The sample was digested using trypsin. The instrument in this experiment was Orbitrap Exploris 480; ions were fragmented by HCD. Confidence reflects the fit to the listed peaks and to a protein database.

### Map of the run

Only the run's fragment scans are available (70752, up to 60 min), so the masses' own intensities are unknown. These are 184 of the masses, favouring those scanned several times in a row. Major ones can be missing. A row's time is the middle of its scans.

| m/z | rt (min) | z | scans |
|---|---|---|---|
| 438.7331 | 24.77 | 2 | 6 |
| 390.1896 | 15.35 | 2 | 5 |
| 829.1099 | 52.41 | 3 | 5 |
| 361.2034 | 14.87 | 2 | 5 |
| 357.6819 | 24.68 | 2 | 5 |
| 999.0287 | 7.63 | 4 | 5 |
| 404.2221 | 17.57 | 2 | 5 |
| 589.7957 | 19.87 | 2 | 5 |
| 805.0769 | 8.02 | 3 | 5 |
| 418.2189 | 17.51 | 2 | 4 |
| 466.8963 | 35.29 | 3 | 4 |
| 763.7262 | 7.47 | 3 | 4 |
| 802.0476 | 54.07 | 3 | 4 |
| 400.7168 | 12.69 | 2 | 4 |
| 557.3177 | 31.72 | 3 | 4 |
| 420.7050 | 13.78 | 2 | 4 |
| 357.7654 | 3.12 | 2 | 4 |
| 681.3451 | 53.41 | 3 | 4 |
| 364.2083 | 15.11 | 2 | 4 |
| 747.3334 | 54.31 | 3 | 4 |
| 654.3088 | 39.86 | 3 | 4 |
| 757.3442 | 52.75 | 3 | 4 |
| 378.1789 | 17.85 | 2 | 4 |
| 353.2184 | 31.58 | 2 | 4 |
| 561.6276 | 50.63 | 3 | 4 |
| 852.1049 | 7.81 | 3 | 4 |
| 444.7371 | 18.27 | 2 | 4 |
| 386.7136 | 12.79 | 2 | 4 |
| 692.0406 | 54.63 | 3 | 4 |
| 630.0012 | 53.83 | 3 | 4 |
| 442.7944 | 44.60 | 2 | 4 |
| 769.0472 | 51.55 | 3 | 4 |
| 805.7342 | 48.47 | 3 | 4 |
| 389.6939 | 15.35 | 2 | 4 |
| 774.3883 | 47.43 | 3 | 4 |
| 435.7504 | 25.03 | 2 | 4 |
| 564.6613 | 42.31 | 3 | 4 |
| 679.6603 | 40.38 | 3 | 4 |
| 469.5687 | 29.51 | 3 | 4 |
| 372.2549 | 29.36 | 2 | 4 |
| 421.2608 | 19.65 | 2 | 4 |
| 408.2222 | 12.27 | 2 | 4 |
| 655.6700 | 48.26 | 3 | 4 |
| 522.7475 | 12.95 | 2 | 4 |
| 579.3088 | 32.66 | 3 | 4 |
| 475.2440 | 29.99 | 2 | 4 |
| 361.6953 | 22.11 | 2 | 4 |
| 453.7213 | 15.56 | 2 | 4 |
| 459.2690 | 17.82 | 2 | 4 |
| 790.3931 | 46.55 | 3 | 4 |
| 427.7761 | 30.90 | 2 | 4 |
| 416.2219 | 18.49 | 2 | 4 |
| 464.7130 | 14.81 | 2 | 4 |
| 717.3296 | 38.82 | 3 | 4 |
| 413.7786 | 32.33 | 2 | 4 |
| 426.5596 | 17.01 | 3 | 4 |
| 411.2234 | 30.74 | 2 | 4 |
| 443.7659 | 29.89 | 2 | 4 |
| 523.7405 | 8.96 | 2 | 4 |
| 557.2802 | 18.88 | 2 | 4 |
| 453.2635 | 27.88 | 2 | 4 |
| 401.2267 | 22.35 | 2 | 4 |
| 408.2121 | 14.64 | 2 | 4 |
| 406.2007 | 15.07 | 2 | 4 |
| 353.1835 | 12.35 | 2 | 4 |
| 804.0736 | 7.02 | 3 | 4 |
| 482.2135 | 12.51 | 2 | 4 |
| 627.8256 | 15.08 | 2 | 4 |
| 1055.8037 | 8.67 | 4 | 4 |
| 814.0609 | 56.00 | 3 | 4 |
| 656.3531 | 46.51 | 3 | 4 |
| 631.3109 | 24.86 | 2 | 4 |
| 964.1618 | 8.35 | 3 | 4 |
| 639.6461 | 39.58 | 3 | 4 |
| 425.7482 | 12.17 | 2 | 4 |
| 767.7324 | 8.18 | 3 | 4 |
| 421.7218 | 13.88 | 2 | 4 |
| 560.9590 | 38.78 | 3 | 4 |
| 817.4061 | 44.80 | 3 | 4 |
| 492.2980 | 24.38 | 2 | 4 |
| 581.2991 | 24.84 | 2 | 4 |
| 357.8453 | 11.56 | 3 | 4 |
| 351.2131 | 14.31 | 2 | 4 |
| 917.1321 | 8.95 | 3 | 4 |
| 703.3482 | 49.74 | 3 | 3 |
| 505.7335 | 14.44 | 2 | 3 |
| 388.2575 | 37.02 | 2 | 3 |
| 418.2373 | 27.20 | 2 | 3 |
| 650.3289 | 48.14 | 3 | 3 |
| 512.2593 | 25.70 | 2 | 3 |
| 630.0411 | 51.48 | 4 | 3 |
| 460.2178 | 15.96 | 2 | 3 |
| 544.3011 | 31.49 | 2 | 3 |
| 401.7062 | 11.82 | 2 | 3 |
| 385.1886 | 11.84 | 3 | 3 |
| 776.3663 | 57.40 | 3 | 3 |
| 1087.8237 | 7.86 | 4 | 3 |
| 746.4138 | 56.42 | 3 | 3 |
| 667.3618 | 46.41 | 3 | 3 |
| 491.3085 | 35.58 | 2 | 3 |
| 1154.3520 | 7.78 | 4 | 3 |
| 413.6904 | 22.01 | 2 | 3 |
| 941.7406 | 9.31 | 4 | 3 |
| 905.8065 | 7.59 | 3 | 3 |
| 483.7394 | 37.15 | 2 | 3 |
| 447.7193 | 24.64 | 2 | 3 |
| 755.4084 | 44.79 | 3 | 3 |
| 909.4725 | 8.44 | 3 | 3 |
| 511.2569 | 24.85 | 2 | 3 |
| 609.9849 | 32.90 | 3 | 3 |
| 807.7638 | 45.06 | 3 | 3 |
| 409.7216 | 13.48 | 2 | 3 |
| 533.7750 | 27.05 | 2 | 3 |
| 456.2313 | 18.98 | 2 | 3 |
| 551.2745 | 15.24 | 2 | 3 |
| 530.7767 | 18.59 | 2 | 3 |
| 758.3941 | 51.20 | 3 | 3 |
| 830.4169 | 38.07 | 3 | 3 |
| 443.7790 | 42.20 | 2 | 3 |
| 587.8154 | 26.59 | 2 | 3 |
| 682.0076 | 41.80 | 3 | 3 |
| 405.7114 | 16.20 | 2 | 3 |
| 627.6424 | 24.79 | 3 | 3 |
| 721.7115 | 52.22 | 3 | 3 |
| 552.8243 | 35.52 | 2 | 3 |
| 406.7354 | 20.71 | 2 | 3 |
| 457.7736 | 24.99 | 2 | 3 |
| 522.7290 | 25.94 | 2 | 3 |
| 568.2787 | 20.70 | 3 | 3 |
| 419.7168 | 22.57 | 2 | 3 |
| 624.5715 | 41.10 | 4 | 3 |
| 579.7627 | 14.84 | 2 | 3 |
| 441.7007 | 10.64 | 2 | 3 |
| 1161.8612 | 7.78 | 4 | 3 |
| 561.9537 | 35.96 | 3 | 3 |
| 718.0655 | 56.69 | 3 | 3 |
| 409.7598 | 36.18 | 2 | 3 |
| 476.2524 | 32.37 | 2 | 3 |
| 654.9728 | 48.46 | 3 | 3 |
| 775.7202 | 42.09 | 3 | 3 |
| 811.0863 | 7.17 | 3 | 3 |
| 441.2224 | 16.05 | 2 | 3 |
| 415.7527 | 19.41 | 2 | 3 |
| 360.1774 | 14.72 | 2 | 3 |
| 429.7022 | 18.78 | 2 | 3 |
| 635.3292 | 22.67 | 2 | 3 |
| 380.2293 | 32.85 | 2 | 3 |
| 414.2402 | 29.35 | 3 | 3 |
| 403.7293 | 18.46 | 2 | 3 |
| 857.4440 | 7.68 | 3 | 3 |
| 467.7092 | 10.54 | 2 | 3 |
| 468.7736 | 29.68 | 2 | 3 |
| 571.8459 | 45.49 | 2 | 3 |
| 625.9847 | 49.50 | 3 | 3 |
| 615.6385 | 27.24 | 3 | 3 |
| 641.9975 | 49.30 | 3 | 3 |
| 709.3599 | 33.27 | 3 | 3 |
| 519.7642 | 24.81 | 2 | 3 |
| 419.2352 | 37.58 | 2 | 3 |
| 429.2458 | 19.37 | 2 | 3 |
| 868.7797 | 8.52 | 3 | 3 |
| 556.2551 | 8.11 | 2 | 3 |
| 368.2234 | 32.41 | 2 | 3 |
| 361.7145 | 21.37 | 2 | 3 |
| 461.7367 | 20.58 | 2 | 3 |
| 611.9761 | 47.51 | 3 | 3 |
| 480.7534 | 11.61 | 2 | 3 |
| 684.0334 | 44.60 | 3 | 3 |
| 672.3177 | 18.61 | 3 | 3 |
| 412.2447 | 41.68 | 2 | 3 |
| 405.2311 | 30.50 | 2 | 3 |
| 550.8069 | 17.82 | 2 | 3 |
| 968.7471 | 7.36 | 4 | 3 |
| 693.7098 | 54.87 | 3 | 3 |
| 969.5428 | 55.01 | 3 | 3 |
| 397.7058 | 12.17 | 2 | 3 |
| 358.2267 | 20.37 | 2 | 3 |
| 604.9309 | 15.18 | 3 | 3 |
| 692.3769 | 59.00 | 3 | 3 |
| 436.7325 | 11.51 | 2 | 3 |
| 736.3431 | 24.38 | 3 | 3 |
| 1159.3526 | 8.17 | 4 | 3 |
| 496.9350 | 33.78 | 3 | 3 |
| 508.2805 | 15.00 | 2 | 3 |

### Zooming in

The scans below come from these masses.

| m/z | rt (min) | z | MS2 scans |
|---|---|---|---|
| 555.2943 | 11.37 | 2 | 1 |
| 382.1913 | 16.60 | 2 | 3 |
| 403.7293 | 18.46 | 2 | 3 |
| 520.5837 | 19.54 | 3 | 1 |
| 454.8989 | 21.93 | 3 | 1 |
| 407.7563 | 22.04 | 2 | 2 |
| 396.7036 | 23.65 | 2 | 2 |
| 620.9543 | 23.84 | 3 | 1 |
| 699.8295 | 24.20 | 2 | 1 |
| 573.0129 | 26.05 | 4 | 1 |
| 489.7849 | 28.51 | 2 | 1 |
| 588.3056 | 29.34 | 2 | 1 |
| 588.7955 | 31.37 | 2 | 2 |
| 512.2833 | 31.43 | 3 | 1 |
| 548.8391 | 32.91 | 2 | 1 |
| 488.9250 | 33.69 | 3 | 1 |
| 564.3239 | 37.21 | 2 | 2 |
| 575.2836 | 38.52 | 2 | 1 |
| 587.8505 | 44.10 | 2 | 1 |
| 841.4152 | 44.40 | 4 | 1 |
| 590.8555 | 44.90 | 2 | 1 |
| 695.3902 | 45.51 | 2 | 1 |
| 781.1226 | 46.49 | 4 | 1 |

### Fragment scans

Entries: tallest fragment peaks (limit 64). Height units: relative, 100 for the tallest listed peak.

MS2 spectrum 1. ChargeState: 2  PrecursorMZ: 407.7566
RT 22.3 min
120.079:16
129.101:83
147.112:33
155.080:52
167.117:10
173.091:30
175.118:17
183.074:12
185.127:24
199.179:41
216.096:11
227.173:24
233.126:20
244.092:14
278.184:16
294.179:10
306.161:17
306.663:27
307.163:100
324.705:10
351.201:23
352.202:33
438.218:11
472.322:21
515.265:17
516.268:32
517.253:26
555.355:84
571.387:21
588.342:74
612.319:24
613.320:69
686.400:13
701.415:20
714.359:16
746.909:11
Suggested sequence: no confident match

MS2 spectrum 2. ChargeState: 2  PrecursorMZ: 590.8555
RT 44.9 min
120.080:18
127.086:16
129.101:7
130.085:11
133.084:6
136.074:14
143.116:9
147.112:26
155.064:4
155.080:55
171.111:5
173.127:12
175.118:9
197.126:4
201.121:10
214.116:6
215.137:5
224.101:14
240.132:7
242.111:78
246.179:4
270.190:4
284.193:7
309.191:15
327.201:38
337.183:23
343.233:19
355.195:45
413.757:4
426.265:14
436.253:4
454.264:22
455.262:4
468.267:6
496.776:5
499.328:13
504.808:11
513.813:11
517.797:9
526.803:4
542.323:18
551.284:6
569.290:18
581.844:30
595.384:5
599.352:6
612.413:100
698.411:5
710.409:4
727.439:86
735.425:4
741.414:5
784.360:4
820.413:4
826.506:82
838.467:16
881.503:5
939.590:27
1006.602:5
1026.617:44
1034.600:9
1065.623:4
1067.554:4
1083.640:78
Suggested sequence: PGSLVDLRPVK - very high
Peak identities:
- a2, 127.086
- y1-H2O, 129.101
- y1-NH3, 130.085
- y1, 147.112
- b2, 155.080
- int(SL-CO), 173.127
- int(PV), 197.126
- int(SL), 201.121
- a3, 214.116
- b3-H2O, 224.101
- b3, 242.111
- y2, 246.179
- int(LR), 270.190
- a4, 327.201
- b4-H2O, 337.183
- y3, 343.233
- b4, 355.195
- y7++, 413.757
- a5, 426.265
- b5-H2O, 436.253
- b5, 454.264
- b9++, 468.267
- y4, 499.328
- y9-H2O++, 504.808
- y9++, 513.813
- b10++, 517.797
- y10++, 542.323
- b6-H2O, 551.284
- b6, 569.290
- precursor-H2O++, 581.844
- y5-NH3, 595.384
- y5, 612.413
- y6-NH3, 710.409
- y6, 727.439
- y7, 826.506
- b8, 838.467
- y8, 939.590
- y9, 1026.617
- b10, 1034.600
- y10-H2O, 1065.623
- y10, 1083.640

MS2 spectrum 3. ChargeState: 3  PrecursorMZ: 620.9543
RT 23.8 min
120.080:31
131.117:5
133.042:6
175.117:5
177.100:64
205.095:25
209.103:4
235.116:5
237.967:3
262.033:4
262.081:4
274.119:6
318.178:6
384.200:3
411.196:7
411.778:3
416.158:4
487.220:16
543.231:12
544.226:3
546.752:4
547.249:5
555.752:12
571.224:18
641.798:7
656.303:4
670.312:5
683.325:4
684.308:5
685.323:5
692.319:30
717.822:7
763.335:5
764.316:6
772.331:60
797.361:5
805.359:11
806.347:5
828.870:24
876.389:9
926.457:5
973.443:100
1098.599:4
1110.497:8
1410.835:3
Suggested sequence: GFIC(cam)TTAHPAGC(cam)EANVR - very high
Peak identities:
- immonium F, 120.080
- immonium C(cam), 133.042
- y1, 175.117
- a2, 177.100
- b2, 205.095
- int(AH), 209.103
- int(HP), 235.116
- int(C(cam)T), 262.081
- int(IC(cam)), 274.119
- b3, 318.178
- int(TTAH), 411.196
- y9++, 487.220
- y10-H2O++, 546.752
- y10++, 555.752
- y12++, 641.798
- y13++, 692.319
- y14-H2O++, 763.335
- y14++, 772.331
- y7, 805.359
- y15++, 828.870
- y8, 876.389
- y9, 973.443
- y10, 1110.497

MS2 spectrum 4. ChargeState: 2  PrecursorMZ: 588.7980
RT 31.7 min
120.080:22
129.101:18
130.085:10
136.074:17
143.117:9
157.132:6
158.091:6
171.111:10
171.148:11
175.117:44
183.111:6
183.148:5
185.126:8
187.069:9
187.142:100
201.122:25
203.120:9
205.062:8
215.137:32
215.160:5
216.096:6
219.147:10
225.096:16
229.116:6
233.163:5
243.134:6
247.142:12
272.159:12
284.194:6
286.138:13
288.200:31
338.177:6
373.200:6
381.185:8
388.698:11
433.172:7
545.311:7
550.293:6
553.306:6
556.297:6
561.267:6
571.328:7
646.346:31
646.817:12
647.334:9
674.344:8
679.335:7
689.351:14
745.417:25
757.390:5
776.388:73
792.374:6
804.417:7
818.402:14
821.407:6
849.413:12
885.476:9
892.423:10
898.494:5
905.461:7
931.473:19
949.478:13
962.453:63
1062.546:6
Suggested sequence: TLGEPEEFVR - very high
Peak identities:
- immonium F, 120.080
- int(LG-CO), 143.117
- y1-NH3, 158.091
- int(LG), 171.111
- y1, 175.117
- int(GE), 187.069
- a2, 187.142
- b2, 215.137
- int(FV-CO), 219.147
- int(FV), 247.142
- b3, 272.159
- y6++, 388.698
- y4, 550.293
- y5, 679.335
- y6, 776.388
- y8, 962.453

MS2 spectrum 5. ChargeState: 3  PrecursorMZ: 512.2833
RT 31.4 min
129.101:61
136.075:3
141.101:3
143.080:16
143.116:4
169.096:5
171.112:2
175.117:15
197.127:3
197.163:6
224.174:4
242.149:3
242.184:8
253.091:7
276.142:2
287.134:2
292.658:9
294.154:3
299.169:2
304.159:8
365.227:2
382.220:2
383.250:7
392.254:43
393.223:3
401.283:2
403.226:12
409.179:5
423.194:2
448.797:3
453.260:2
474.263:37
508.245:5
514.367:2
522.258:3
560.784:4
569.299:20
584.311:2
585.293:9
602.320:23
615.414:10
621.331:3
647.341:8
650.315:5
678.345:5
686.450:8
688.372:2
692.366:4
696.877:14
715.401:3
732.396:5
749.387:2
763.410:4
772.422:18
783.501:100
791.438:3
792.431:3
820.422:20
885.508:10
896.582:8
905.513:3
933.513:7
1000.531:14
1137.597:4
Suggested sequence: AAVGVHDIGLQAVER - very high
Peak identities:
- b2, 143.080
- int(AV-CO), 143.116
- int(AV), 171.112
- y1, 175.117
- b3, 242.149
- int(HD), 253.091
- y2-NH3, 287.134
- y5-H2O++, 292.658
- int(GVH), 294.154
- b4, 299.169
- y2, 304.159
- int(VGVH), 393.223
- y3, 403.226
- int(GVHD), 409.179
- int(HDIG), 423.194
- y4, 474.263
- y10-NH3++, 560.784
- y10++, 569.299
- y5-H2O, 584.311
- y5-NH3, 585.293
- y5, 602.320
- y12++, 647.341
- b7, 650.315
- y13-NH3++, 688.372
- y13++, 696.877
- y6, 715.401
- y14++, 732.396
- b8, 763.410
- y7, 772.422
- a9, 792.431
- b9, 820.422
- y8, 885.508
- a10, 905.513
- b10, 933.513
- y9, 1000.531
- y10, 1137.597
Further peaks fit a co-eluting peptide: KLPATIILR [z=2] - b2 242.184, y3 401.283, y4 514.367, y5 615.414, y6 686.450, y7 783.501, y8 896.582

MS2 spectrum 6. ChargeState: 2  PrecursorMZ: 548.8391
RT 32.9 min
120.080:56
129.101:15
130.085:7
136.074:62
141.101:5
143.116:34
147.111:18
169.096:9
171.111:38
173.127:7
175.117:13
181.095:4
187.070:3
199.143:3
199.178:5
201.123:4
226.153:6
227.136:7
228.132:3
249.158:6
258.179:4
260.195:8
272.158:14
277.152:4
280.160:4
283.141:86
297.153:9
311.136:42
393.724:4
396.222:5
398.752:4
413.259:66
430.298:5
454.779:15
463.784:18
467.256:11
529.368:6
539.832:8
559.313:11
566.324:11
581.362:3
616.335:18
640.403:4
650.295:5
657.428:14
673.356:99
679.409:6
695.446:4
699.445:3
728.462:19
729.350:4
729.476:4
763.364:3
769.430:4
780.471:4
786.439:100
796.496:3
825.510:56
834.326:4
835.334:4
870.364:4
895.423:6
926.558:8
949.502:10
Suggested sequence: GLTPAQVAVLK - very high
Peak identities:
- y1-H2O, 129.101
- y1-NH3, 130.085
- a2, 143.116
- y1, 147.111
- b2, 171.111
- y2, 260.195
- b3, 272.158
- int(PAQ), 297.153
- int(PAQV), 396.222
- y8++, 413.259
- y4, 430.298
- y9-H2O++, 454.779
- y9++, 463.784
- int(PAQVA), 467.256
- y5, 529.368
- precursor-H2O++, 539.832
- int(PAQVAV), 566.324
- y6-NH3, 640.403
- y6, 657.428
- y7, 728.462
- y8, 825.510
- y9, 926.558

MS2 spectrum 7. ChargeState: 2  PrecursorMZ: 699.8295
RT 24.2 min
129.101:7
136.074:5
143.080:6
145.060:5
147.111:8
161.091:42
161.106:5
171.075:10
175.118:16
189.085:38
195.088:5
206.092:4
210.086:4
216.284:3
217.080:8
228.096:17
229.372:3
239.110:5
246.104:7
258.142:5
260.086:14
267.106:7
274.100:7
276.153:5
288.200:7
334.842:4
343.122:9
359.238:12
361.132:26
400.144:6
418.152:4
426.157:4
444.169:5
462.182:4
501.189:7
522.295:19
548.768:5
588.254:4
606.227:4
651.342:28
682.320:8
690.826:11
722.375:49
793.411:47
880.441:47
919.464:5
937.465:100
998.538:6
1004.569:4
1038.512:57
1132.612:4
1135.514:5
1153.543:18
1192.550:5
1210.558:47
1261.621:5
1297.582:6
Suggested sequence: TSGDTGSAAEYALR - very high
Peak identities:
- immonium Y, 136.074
- int(AA), 143.080
- int(SG), 145.060
- a2, 161.091
- b2-H2O, 171.075
- y1, 175.118
- b2, 189.085
- int(DT), 217.080
- b3-H2O, 228.096
- b3, 246.104
- int(SGD), 260.086
- int(GDT), 274.100
- y2, 288.200
- b4-H2O, 343.122
- y3, 359.238
- b4, 361.132
- b5-H2O, 444.169
- b5, 462.182
- b6-H2O, 501.189
- y4, 522.295
- b7, 606.227
- y5, 651.342
- precursor-H2O++, 690.826
- y6, 722.375
- y7, 793.411
- y8, 880.441
- y9-H2O, 919.464
- y9, 937.465
- y10, 1038.512
- y11-H2O, 1135.514
- y11, 1153.543
- y12-H2O, 1192.550
- y12, 1210.558
- y13, 1297.582

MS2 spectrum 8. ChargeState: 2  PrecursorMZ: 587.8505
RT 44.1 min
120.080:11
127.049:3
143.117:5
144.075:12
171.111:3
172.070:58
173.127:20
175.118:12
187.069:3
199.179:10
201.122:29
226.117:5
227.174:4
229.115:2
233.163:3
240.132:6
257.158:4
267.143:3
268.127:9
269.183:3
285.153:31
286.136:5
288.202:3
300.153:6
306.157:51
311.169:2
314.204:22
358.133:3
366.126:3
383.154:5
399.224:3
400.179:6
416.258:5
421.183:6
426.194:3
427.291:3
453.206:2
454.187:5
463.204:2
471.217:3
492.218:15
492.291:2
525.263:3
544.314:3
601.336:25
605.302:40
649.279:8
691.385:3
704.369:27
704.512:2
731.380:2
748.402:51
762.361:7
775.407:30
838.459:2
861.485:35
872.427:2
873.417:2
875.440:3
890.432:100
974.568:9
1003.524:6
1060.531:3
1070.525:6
Suggested sequence: SLIIFGQGAIR - very high
Peak identities:
- immonium F, 120.080
- a2, 173.127
- y1, 175.118
- b2, 201.122
- y2, 288.202
- b3, 314.204
- y4, 416.258
- b4, 427.291
- y5, 544.314
- y6, 601.336
- y7-NH3, 731.380
- y7, 748.402
- y8, 861.485
- y9, 974.568

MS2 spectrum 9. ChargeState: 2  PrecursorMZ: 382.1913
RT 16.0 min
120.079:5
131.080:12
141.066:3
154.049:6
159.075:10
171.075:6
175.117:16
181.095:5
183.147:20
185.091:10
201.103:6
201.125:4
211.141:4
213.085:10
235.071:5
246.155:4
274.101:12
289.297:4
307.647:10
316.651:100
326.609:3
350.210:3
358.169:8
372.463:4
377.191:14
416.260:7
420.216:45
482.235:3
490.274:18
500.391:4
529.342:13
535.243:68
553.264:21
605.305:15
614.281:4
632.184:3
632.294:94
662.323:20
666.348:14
Suggested sequence: TGDLMAR - very high
Peak identities:
- a2, 131.080
- b2-H2O, 141.066
- b2, 159.075
- y1, 175.117
- y2, 246.155
- b3, 274.101
- y3, 377.191
- y4, 490.274
- y5, 605.305
- y6, 662.323

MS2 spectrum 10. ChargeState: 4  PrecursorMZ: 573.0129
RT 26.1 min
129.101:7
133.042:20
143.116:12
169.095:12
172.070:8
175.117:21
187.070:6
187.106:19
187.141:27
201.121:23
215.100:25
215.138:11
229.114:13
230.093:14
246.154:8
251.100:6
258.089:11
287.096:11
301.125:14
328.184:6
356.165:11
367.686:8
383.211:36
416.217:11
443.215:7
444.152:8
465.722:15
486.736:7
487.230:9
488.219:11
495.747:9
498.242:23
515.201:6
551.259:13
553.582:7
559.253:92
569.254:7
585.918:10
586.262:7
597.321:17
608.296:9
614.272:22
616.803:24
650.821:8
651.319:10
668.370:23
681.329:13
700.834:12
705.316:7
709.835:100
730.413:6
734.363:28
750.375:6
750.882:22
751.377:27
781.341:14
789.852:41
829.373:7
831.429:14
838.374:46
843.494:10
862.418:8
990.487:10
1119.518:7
Suggested sequence: VDLDGNPC(cam)GELEQQHVDHAR - very high
Peak identities:
- immonium C(cam), 133.042
- int(GN), 172.070
- y1, 175.117
- int(GE), 187.070
- a2, 187.106
- int(DL-CO), 201.121
- b2, 215.100
- int(DL), 229.114
- int(PC(cam)-CO), 230.093
- y2, 246.154
- int(PC(cam)), 258.089
- int(DGN), 287.096
- b3, 328.184
- y6++, 367.686
- y3, 383.211
- b4, 443.215
- int(PC(cam)GE), 444.152
- y8-H2O++, 486.736
- y8-NH3++, 487.230
- y8++, 495.747
- y4, 498.242
- y9-H2O++, 551.259
- y14+++, 559.253
- y10-NH3++, 608.296
- b6, 614.272
- y10++, 616.803
- y11++, 681.329
- y12-H2O++, 700.834
- y12++, 709.835
- y6, 734.363
- y13-NH3++, 781.341
- y13++, 789.852
- y14-H2O++, 829.373
- y14++, 838.374
- y7, 862.418
- y8, 990.487
- y9, 1119.518

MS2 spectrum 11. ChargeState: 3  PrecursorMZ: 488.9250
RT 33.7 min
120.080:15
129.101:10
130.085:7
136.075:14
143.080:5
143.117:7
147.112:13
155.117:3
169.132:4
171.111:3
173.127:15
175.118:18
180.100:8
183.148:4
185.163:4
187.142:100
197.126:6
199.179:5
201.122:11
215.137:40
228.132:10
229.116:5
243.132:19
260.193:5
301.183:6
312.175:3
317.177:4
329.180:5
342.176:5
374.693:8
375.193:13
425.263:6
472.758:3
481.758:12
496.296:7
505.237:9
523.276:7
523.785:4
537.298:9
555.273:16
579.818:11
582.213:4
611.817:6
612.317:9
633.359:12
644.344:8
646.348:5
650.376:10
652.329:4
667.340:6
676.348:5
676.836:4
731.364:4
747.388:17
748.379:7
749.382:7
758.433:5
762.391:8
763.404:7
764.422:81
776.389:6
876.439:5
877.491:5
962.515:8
Suggested sequence: LEIM(ox)SIEHALHR - very high
Peak identities:
- y1, 175.118
- a2, 215.137
- b2, 243.132
- y2, 312.175
- y5++, 317.177
- y3, 425.263
- y8-H2O++, 472.758
- y8++, 481.758
- y4, 496.296
- y9-CH4SO++, 523.276
- y9++, 555.273
- y10-CH4SO++, 579.818
- y10++, 611.817
- y5, 633.359
- y11-H2O++, 667.340
- y11++, 676.348
- y6, 762.391
- y8, 962.515

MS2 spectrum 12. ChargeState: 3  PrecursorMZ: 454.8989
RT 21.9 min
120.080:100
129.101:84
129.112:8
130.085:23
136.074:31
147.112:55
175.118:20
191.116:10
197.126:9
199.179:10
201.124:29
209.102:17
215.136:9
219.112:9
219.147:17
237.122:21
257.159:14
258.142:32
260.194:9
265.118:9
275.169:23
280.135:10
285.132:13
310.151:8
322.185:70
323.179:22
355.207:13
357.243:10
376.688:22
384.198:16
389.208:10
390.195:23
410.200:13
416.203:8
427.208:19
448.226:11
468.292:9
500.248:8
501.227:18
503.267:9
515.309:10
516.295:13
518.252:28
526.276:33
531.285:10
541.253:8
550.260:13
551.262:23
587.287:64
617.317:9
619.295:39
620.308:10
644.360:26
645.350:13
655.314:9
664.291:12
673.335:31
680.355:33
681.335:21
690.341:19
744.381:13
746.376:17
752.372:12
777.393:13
Suggested sequence: VFHAAFATQDQK - very high
Peak identities:
- immonium F, 120.080
- y1-H2O, 129.101
- y1-NH3, 130.085
- y1, 147.112
- b4-H2O++, 219.112
- a2, 219.147
- y2-H2O, 257.159
- y2-NH3, 258.142
- y2, 275.169
- y5++, 310.151
- b3, 384.198
- y3, 390.195
- y7-H2O++, 410.200
- int(FHAA), 427.208
- y4-H2O, 500.248
- y4-NH3, 501.227
- y4, 518.252
- b5, 526.276
- y10-NH3++, 550.260
- y5, 619.295
- b6, 673.335
- y6, 690.341
- b7, 744.381

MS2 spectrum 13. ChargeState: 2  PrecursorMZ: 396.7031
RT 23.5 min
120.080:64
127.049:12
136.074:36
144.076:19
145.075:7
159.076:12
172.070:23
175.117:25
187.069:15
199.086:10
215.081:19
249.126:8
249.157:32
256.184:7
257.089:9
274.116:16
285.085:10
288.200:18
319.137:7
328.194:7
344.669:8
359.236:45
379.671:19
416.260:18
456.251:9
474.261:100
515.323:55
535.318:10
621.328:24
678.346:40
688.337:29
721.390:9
Suggested sequence: NGFDAIR - very high
Peak identities:
- immonium F, 120.080
- a2, 144.076
- int(DA-CO), 159.076
- b2, 172.070
- y1, 175.117
- int(DA), 187.069
- y2, 288.200
- b3, 319.137
- y3, 359.236
- y4-H2O, 456.251
- y4, 474.261
- y5, 621.328
- y6, 678.346

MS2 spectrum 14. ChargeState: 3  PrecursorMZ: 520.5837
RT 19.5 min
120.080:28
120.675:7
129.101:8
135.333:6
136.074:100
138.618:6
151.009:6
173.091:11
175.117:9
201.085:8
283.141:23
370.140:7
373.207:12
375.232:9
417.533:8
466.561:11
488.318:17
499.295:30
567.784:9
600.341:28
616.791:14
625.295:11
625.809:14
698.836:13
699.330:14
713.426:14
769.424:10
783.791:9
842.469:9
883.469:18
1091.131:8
Suggested sequence: YFDNHNSGHLISR - very high
Peak identities:
- immonium F, 120.080
- immonium Y, 136.074
- y1, 175.117
- a2, 283.141
- y3, 375.232
- y4, 488.318
- y10++, 567.784
- y11-NH3++, 616.791
- y11++, 625.295
- y12++, 698.836
- y7, 769.424
- y8, 883.469

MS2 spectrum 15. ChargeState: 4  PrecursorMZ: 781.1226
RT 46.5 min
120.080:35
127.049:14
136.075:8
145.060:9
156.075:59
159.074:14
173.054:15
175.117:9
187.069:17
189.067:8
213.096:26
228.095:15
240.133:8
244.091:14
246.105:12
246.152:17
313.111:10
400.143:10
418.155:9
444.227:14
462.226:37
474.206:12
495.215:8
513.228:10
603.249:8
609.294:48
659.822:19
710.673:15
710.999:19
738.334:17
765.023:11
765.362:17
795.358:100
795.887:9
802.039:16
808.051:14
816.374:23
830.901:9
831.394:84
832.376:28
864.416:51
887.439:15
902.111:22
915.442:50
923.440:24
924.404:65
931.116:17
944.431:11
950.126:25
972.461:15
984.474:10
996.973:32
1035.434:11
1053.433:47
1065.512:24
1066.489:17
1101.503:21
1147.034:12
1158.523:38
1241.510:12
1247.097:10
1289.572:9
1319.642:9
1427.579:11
Suggested sequence: GDTGSLVAQYHFGQAGVDSLRPYVEGGFGH - very high
Peak identities:
- immonium F, 120.080
- immonium Y, 136.075
- a2, 145.060
- y1, 156.075
- int(TG), 159.074
- b2, 173.054
- int(EG), 187.069
- y2, 213.096
- int(EGG), 244.091
- a3, 246.105
- b4-H2O, 313.111
- b5-H2O, 400.143
- b5, 418.155
- y5, 474.206
- b6-H2O, 513.228
- y6, 603.249
- y12++, 659.822
- y20+++, 710.673
- y21+++, 765.023
- y21+++ M+1, 765.362
- b16++, 795.358
- y16++, 830.901
- y23+++, 831.394
- y24+++, 864.416
- y25+++, 902.111
- y18++, 923.440
- y26+++, 931.116
- y9-H2O, 944.431
- y27+++, 950.126
- y19++, 996.973
- y20++, 1065.512
- y10-NH3, 1101.503
- y21++, 1147.034

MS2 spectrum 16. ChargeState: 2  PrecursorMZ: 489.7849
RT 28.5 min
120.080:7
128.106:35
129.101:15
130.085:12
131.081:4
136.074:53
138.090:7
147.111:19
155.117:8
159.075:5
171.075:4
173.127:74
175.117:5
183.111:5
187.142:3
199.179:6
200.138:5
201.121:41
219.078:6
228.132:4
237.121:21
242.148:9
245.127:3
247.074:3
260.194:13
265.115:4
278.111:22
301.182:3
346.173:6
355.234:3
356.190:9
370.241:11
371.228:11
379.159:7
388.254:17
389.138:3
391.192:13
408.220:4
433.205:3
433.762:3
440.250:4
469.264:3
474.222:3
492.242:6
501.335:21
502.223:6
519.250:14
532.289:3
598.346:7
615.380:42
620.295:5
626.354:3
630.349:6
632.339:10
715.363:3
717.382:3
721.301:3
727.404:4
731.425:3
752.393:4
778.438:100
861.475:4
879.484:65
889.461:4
Suggested sequence: VTYNIQIK - very high
Peak identities:
- y1-H2O, 129.101
- y1-NH3, 130.085
- immonium Y, 136.074
- y1, 147.111
- a2, 173.127
- b2-H2O, 183.111
- int(NI-CO), 200.138
- b2, 201.121
- int(NI), 228.132
- int(TY-CO), 237.121
- int(IQ), 242.148
- y2, 260.194
- int(TY), 265.115
- int(YN), 278.111
- b3-H2O, 346.173
- int(NIQ), 356.190
- y3-H2O, 370.241
- y3-NH3, 371.228
- int(TYN), 379.159
- y3, 388.254
- int(YNI), 391.192
- y7++, 440.250
- int(TYNI), 492.242
- y4, 501.335
- int(YNIQ), 519.250
- y5-NH3, 598.346
- y5, 615.380
- y6, 778.438
- y7-H2O, 861.475
- y7, 879.484

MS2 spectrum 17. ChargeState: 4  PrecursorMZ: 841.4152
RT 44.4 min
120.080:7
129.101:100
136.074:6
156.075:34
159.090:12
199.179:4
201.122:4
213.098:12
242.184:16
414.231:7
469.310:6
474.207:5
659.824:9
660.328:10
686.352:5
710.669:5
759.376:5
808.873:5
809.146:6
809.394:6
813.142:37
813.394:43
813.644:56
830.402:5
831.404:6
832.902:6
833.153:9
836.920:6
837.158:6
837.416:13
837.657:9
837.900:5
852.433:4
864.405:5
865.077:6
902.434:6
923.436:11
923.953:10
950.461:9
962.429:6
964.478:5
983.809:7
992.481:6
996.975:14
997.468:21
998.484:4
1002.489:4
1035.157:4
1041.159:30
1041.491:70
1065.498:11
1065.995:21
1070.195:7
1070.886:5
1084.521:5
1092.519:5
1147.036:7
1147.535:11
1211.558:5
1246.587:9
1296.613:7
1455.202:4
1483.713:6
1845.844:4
Compared with scan 15, this peptide measures about 241.17 Da heavier. The peaks in common include scan 15's y12++, y18++, y19++, y20++, y20+++, y21++, y23+++ and y24+++. Moved by the same mass: that scan's b2 to 414.231 (b4 here).
Suggested sequence: IKGDTGSLVAQYHFGQAGVDSLRPYVEGGFGH - high
Peak identities:
- immonium F, 120.080
- immonium Y, 136.074
- y1, 156.075
- y2, 213.098
- b2, 242.184
- b4, 414.231
- y5, 474.207
- y12++, 659.824
- y12++ M+1, 660.328
- y20+++, 710.669
- b14++, 759.376
- y31++++, 813.142
- y31++++ M+1, 813.394
- y31++++ M+2, 813.644
- y23+++, 831.404
- precursor-H2O++++, 836.920
- precursor-NH3++++, 837.158
- precursor-NH3++++ M+1, 837.416
- y24+++, 864.405
- y18++, 923.436
- y9, 962.429
- y28+++, 983.809
- y19++, 996.975
- y19++ M+1, 997.468
- y30+++, 1041.159
- y30+++ M+1, 1041.491
- y20++, 1065.498
- y20++ M+1, 1065.995
- y21++, 1147.036
- y21++ M+1, 1147.535
- y23++, 1246.587
- y18, 1845.844

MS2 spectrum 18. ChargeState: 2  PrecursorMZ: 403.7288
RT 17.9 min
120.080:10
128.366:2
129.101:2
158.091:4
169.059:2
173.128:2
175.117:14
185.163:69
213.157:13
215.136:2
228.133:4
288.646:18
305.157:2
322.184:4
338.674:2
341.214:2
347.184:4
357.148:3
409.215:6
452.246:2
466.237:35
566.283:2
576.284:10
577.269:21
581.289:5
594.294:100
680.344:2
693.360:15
Suggested sequence: LVQGSFR - very high
Peak identities:
- immonium F, 120.080
- y1-NH3, 158.091
- y1, 175.117
- a2, 185.163
- b2, 213.157
- int(VQ), 228.133
- y5-H2O++, 288.646
- y2-NH3, 305.157
- y2, 322.184
- y6-NH3++, 338.674
- b3, 341.214
- y6++, 347.184
- y3, 409.215
- y4, 466.237
- y5-H2O, 576.284
- y5-NH3, 577.269
- y5, 594.294
- y6, 693.360

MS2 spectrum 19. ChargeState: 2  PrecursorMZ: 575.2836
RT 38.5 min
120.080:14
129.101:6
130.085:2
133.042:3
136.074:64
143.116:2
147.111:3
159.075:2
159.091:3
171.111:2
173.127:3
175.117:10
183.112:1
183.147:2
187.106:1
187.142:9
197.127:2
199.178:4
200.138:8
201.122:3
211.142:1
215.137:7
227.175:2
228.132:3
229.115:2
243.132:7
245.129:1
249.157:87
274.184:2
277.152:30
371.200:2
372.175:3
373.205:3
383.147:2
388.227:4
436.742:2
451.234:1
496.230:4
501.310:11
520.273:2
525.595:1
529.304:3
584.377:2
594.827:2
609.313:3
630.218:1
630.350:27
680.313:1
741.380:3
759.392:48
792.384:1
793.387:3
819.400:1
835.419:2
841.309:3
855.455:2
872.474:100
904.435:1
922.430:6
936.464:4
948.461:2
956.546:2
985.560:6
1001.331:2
Suggested sequence: NLELC(cam)FPEK - high
Peak identities:
- immonium F, 120.080
- y1-H2O, 129.101
- y1-NH3, 130.085
- immonium C(cam), 133.042
- y1, 147.111
- a2, 200.138
- b2, 228.132
- y3, 373.205
- y4, 520.273
- y6, 793.387
- y7, 922.430

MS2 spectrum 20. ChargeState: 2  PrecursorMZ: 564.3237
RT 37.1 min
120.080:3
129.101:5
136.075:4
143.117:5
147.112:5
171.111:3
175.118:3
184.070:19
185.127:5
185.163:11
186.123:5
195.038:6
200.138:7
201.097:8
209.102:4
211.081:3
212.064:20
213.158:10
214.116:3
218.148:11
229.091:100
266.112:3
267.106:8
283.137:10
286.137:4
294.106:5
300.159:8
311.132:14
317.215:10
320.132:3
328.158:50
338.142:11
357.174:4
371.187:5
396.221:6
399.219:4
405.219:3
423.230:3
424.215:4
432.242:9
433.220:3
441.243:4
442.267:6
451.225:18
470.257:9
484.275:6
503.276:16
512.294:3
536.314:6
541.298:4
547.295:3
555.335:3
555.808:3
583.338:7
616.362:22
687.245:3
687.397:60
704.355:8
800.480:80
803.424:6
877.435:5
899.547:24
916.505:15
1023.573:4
Suggested sequence: NNVLALADVAK - high
Peak identities:
- y1-H2O, 129.101
- int(VA-CO), 143.117
- y1, 147.112
- int(VA), 171.111
- int(LA), 185.127
- int(VL-CO), 185.163
- int(NV-CO), 186.123
- y2-H2O, 200.138
- a2, 201.097
- b2-H2O, 211.081
- b2-NH3, 212.064
- int(VL), 213.158
- int(NV), 214.116
- y2, 218.148
- b2, 229.091
- int(ADV), 286.137
- b3-NH3, 311.132
- y3, 317.215
- b3, 328.158
- int(ADVA), 357.174
- int(ALAD), 371.187
- int(LADV), 399.219
- b4-H2O, 423.230
- b4-NH3, 424.215
- y4, 432.242
- b4, 441.243
- y5, 503.276
- precursor-NH3++, 555.808
- y6, 616.362
- y7, 687.397
- y8, 800.480
- y9, 899.547

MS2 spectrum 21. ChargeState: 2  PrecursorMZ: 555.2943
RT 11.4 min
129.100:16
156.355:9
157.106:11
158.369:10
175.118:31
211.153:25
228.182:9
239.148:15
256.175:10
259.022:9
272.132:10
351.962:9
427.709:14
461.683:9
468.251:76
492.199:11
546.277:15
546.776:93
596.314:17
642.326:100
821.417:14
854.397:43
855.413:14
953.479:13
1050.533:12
Suggested sequence: RVPDAGPQNR - very high
Peak identities:
- y1-H2O, 157.106
- y1, 175.118
- a2, 228.182
- b2-NH3, 239.148
- b2, 256.175
- y2-NH3, 272.132
- y8++, 427.709
- b4, 468.251
- precursor-H2O++, 546.277
- precursor-NH3++, 546.776
- b6, 596.314
- y6, 642.326
- b8, 821.417
- y8, 854.397
- y9, 953.479

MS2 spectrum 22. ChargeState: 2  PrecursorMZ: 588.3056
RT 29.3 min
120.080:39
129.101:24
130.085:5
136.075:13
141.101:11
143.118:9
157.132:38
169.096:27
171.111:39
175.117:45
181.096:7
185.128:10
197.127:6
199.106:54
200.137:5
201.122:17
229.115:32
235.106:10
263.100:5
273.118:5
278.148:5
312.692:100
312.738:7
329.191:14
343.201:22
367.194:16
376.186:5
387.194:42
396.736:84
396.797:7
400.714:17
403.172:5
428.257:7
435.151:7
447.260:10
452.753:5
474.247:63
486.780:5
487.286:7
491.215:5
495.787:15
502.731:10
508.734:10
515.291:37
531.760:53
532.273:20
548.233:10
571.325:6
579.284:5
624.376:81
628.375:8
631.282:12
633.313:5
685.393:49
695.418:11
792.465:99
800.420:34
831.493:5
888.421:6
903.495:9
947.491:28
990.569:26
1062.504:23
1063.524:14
Suggested sequence: IDFDGIKPDR - very high
Peak identities:
- immonium F, 120.080
- y1, 175.117
- a2, 201.122
- b2, 229.115
- y2-NH3, 273.118
- y6++, 343.201
- b3, 376.186
- y3, 387.194
- y7++, 400.714
- int(DFDG), 435.151
- y8++, 474.247
- b4, 491.215
- y4, 515.291
- y9++, 531.760
- b5, 548.233
- y5, 628.375
- y6, 685.393
- y7, 800.420
- y8, 947.491
- y9, 1062.504

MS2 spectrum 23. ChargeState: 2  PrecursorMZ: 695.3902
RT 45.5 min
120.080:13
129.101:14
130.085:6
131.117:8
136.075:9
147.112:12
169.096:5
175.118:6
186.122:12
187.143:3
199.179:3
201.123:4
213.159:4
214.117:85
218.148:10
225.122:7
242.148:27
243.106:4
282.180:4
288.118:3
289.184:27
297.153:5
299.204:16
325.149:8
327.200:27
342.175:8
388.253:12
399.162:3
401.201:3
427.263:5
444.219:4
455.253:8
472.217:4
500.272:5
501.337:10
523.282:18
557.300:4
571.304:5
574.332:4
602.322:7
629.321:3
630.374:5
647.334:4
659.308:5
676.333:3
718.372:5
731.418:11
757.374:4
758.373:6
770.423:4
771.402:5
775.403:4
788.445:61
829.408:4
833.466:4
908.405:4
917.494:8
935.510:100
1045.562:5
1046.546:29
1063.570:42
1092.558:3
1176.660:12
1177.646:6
Suggested sequence: GGVLQFGTELVAAK - very high
Peak identities:
- immonium F, 120.080
- y1-H2O, 129.101
- y1-NH3, 130.085
- y1, 147.112
- a3, 186.122
- y2-NH3, 201.123
- int(VL), 213.159
- b3, 214.117
- y2, 218.148
- int(LQ), 242.148
- int(GTE), 288.118
- y3, 289.184
- a4, 299.204
- b4, 327.200
- y4, 388.253
- int(GTEL), 401.201
- a5, 427.263
- b5, 455.253
- y5, 501.337
- y10-H2O++, 523.282
- a6, 574.332
- b6, 602.322
- y6, 630.374
- y7, 731.418
- y8, 788.445
- y9-H2O, 917.494
- y9, 935.510
- y10-H2O, 1045.562
- y10-NH3, 1046.546
- y10, 1063.570
- y11, 1176.660

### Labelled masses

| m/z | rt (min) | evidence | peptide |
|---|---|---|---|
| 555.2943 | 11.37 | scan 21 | RVPDAGPQNR |
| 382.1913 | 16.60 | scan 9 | TGDLMAR |
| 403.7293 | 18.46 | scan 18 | LVQGSFR |
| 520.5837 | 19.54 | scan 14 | YFDNHNSGHLISR |
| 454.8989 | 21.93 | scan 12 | VFHAAFATQDQK |
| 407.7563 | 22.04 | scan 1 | unlabelled |
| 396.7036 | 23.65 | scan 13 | NGFDAIR |
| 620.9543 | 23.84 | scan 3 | GFIC(cam)TTAHPAGC(cam)EANVR |
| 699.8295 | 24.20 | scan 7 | TSGDTGSAAEYALR |
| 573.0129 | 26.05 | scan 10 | VDLDGNPC(cam)GELEQQHVDHAR |
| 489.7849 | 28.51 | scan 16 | VTYNIQIK |
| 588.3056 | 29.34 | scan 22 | IDFDGIKPDR |
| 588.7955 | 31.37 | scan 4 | TLGEPEEFVR |
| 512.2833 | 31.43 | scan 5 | AAVGVHDIGLQAVER |
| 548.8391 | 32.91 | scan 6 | GLTPAQVAVLK |
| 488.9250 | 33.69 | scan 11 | LEIM(ox)SIEHALHR |
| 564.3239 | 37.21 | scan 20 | NNVLALADVAK |
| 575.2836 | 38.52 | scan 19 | NLELC(cam)FPEK |
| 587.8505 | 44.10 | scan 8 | SLIIFGQGAIR |
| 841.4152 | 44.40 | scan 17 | IKGDTGSLVAQYHFGQAGVDSLRPYVEGGFGH |
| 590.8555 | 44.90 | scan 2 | PGSLVDLRPVK |
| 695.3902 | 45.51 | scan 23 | GGVLQFGTELVAAK |
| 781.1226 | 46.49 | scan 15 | GDTGSLVAQYHFGQAGVDSLRPYVEGGFGH |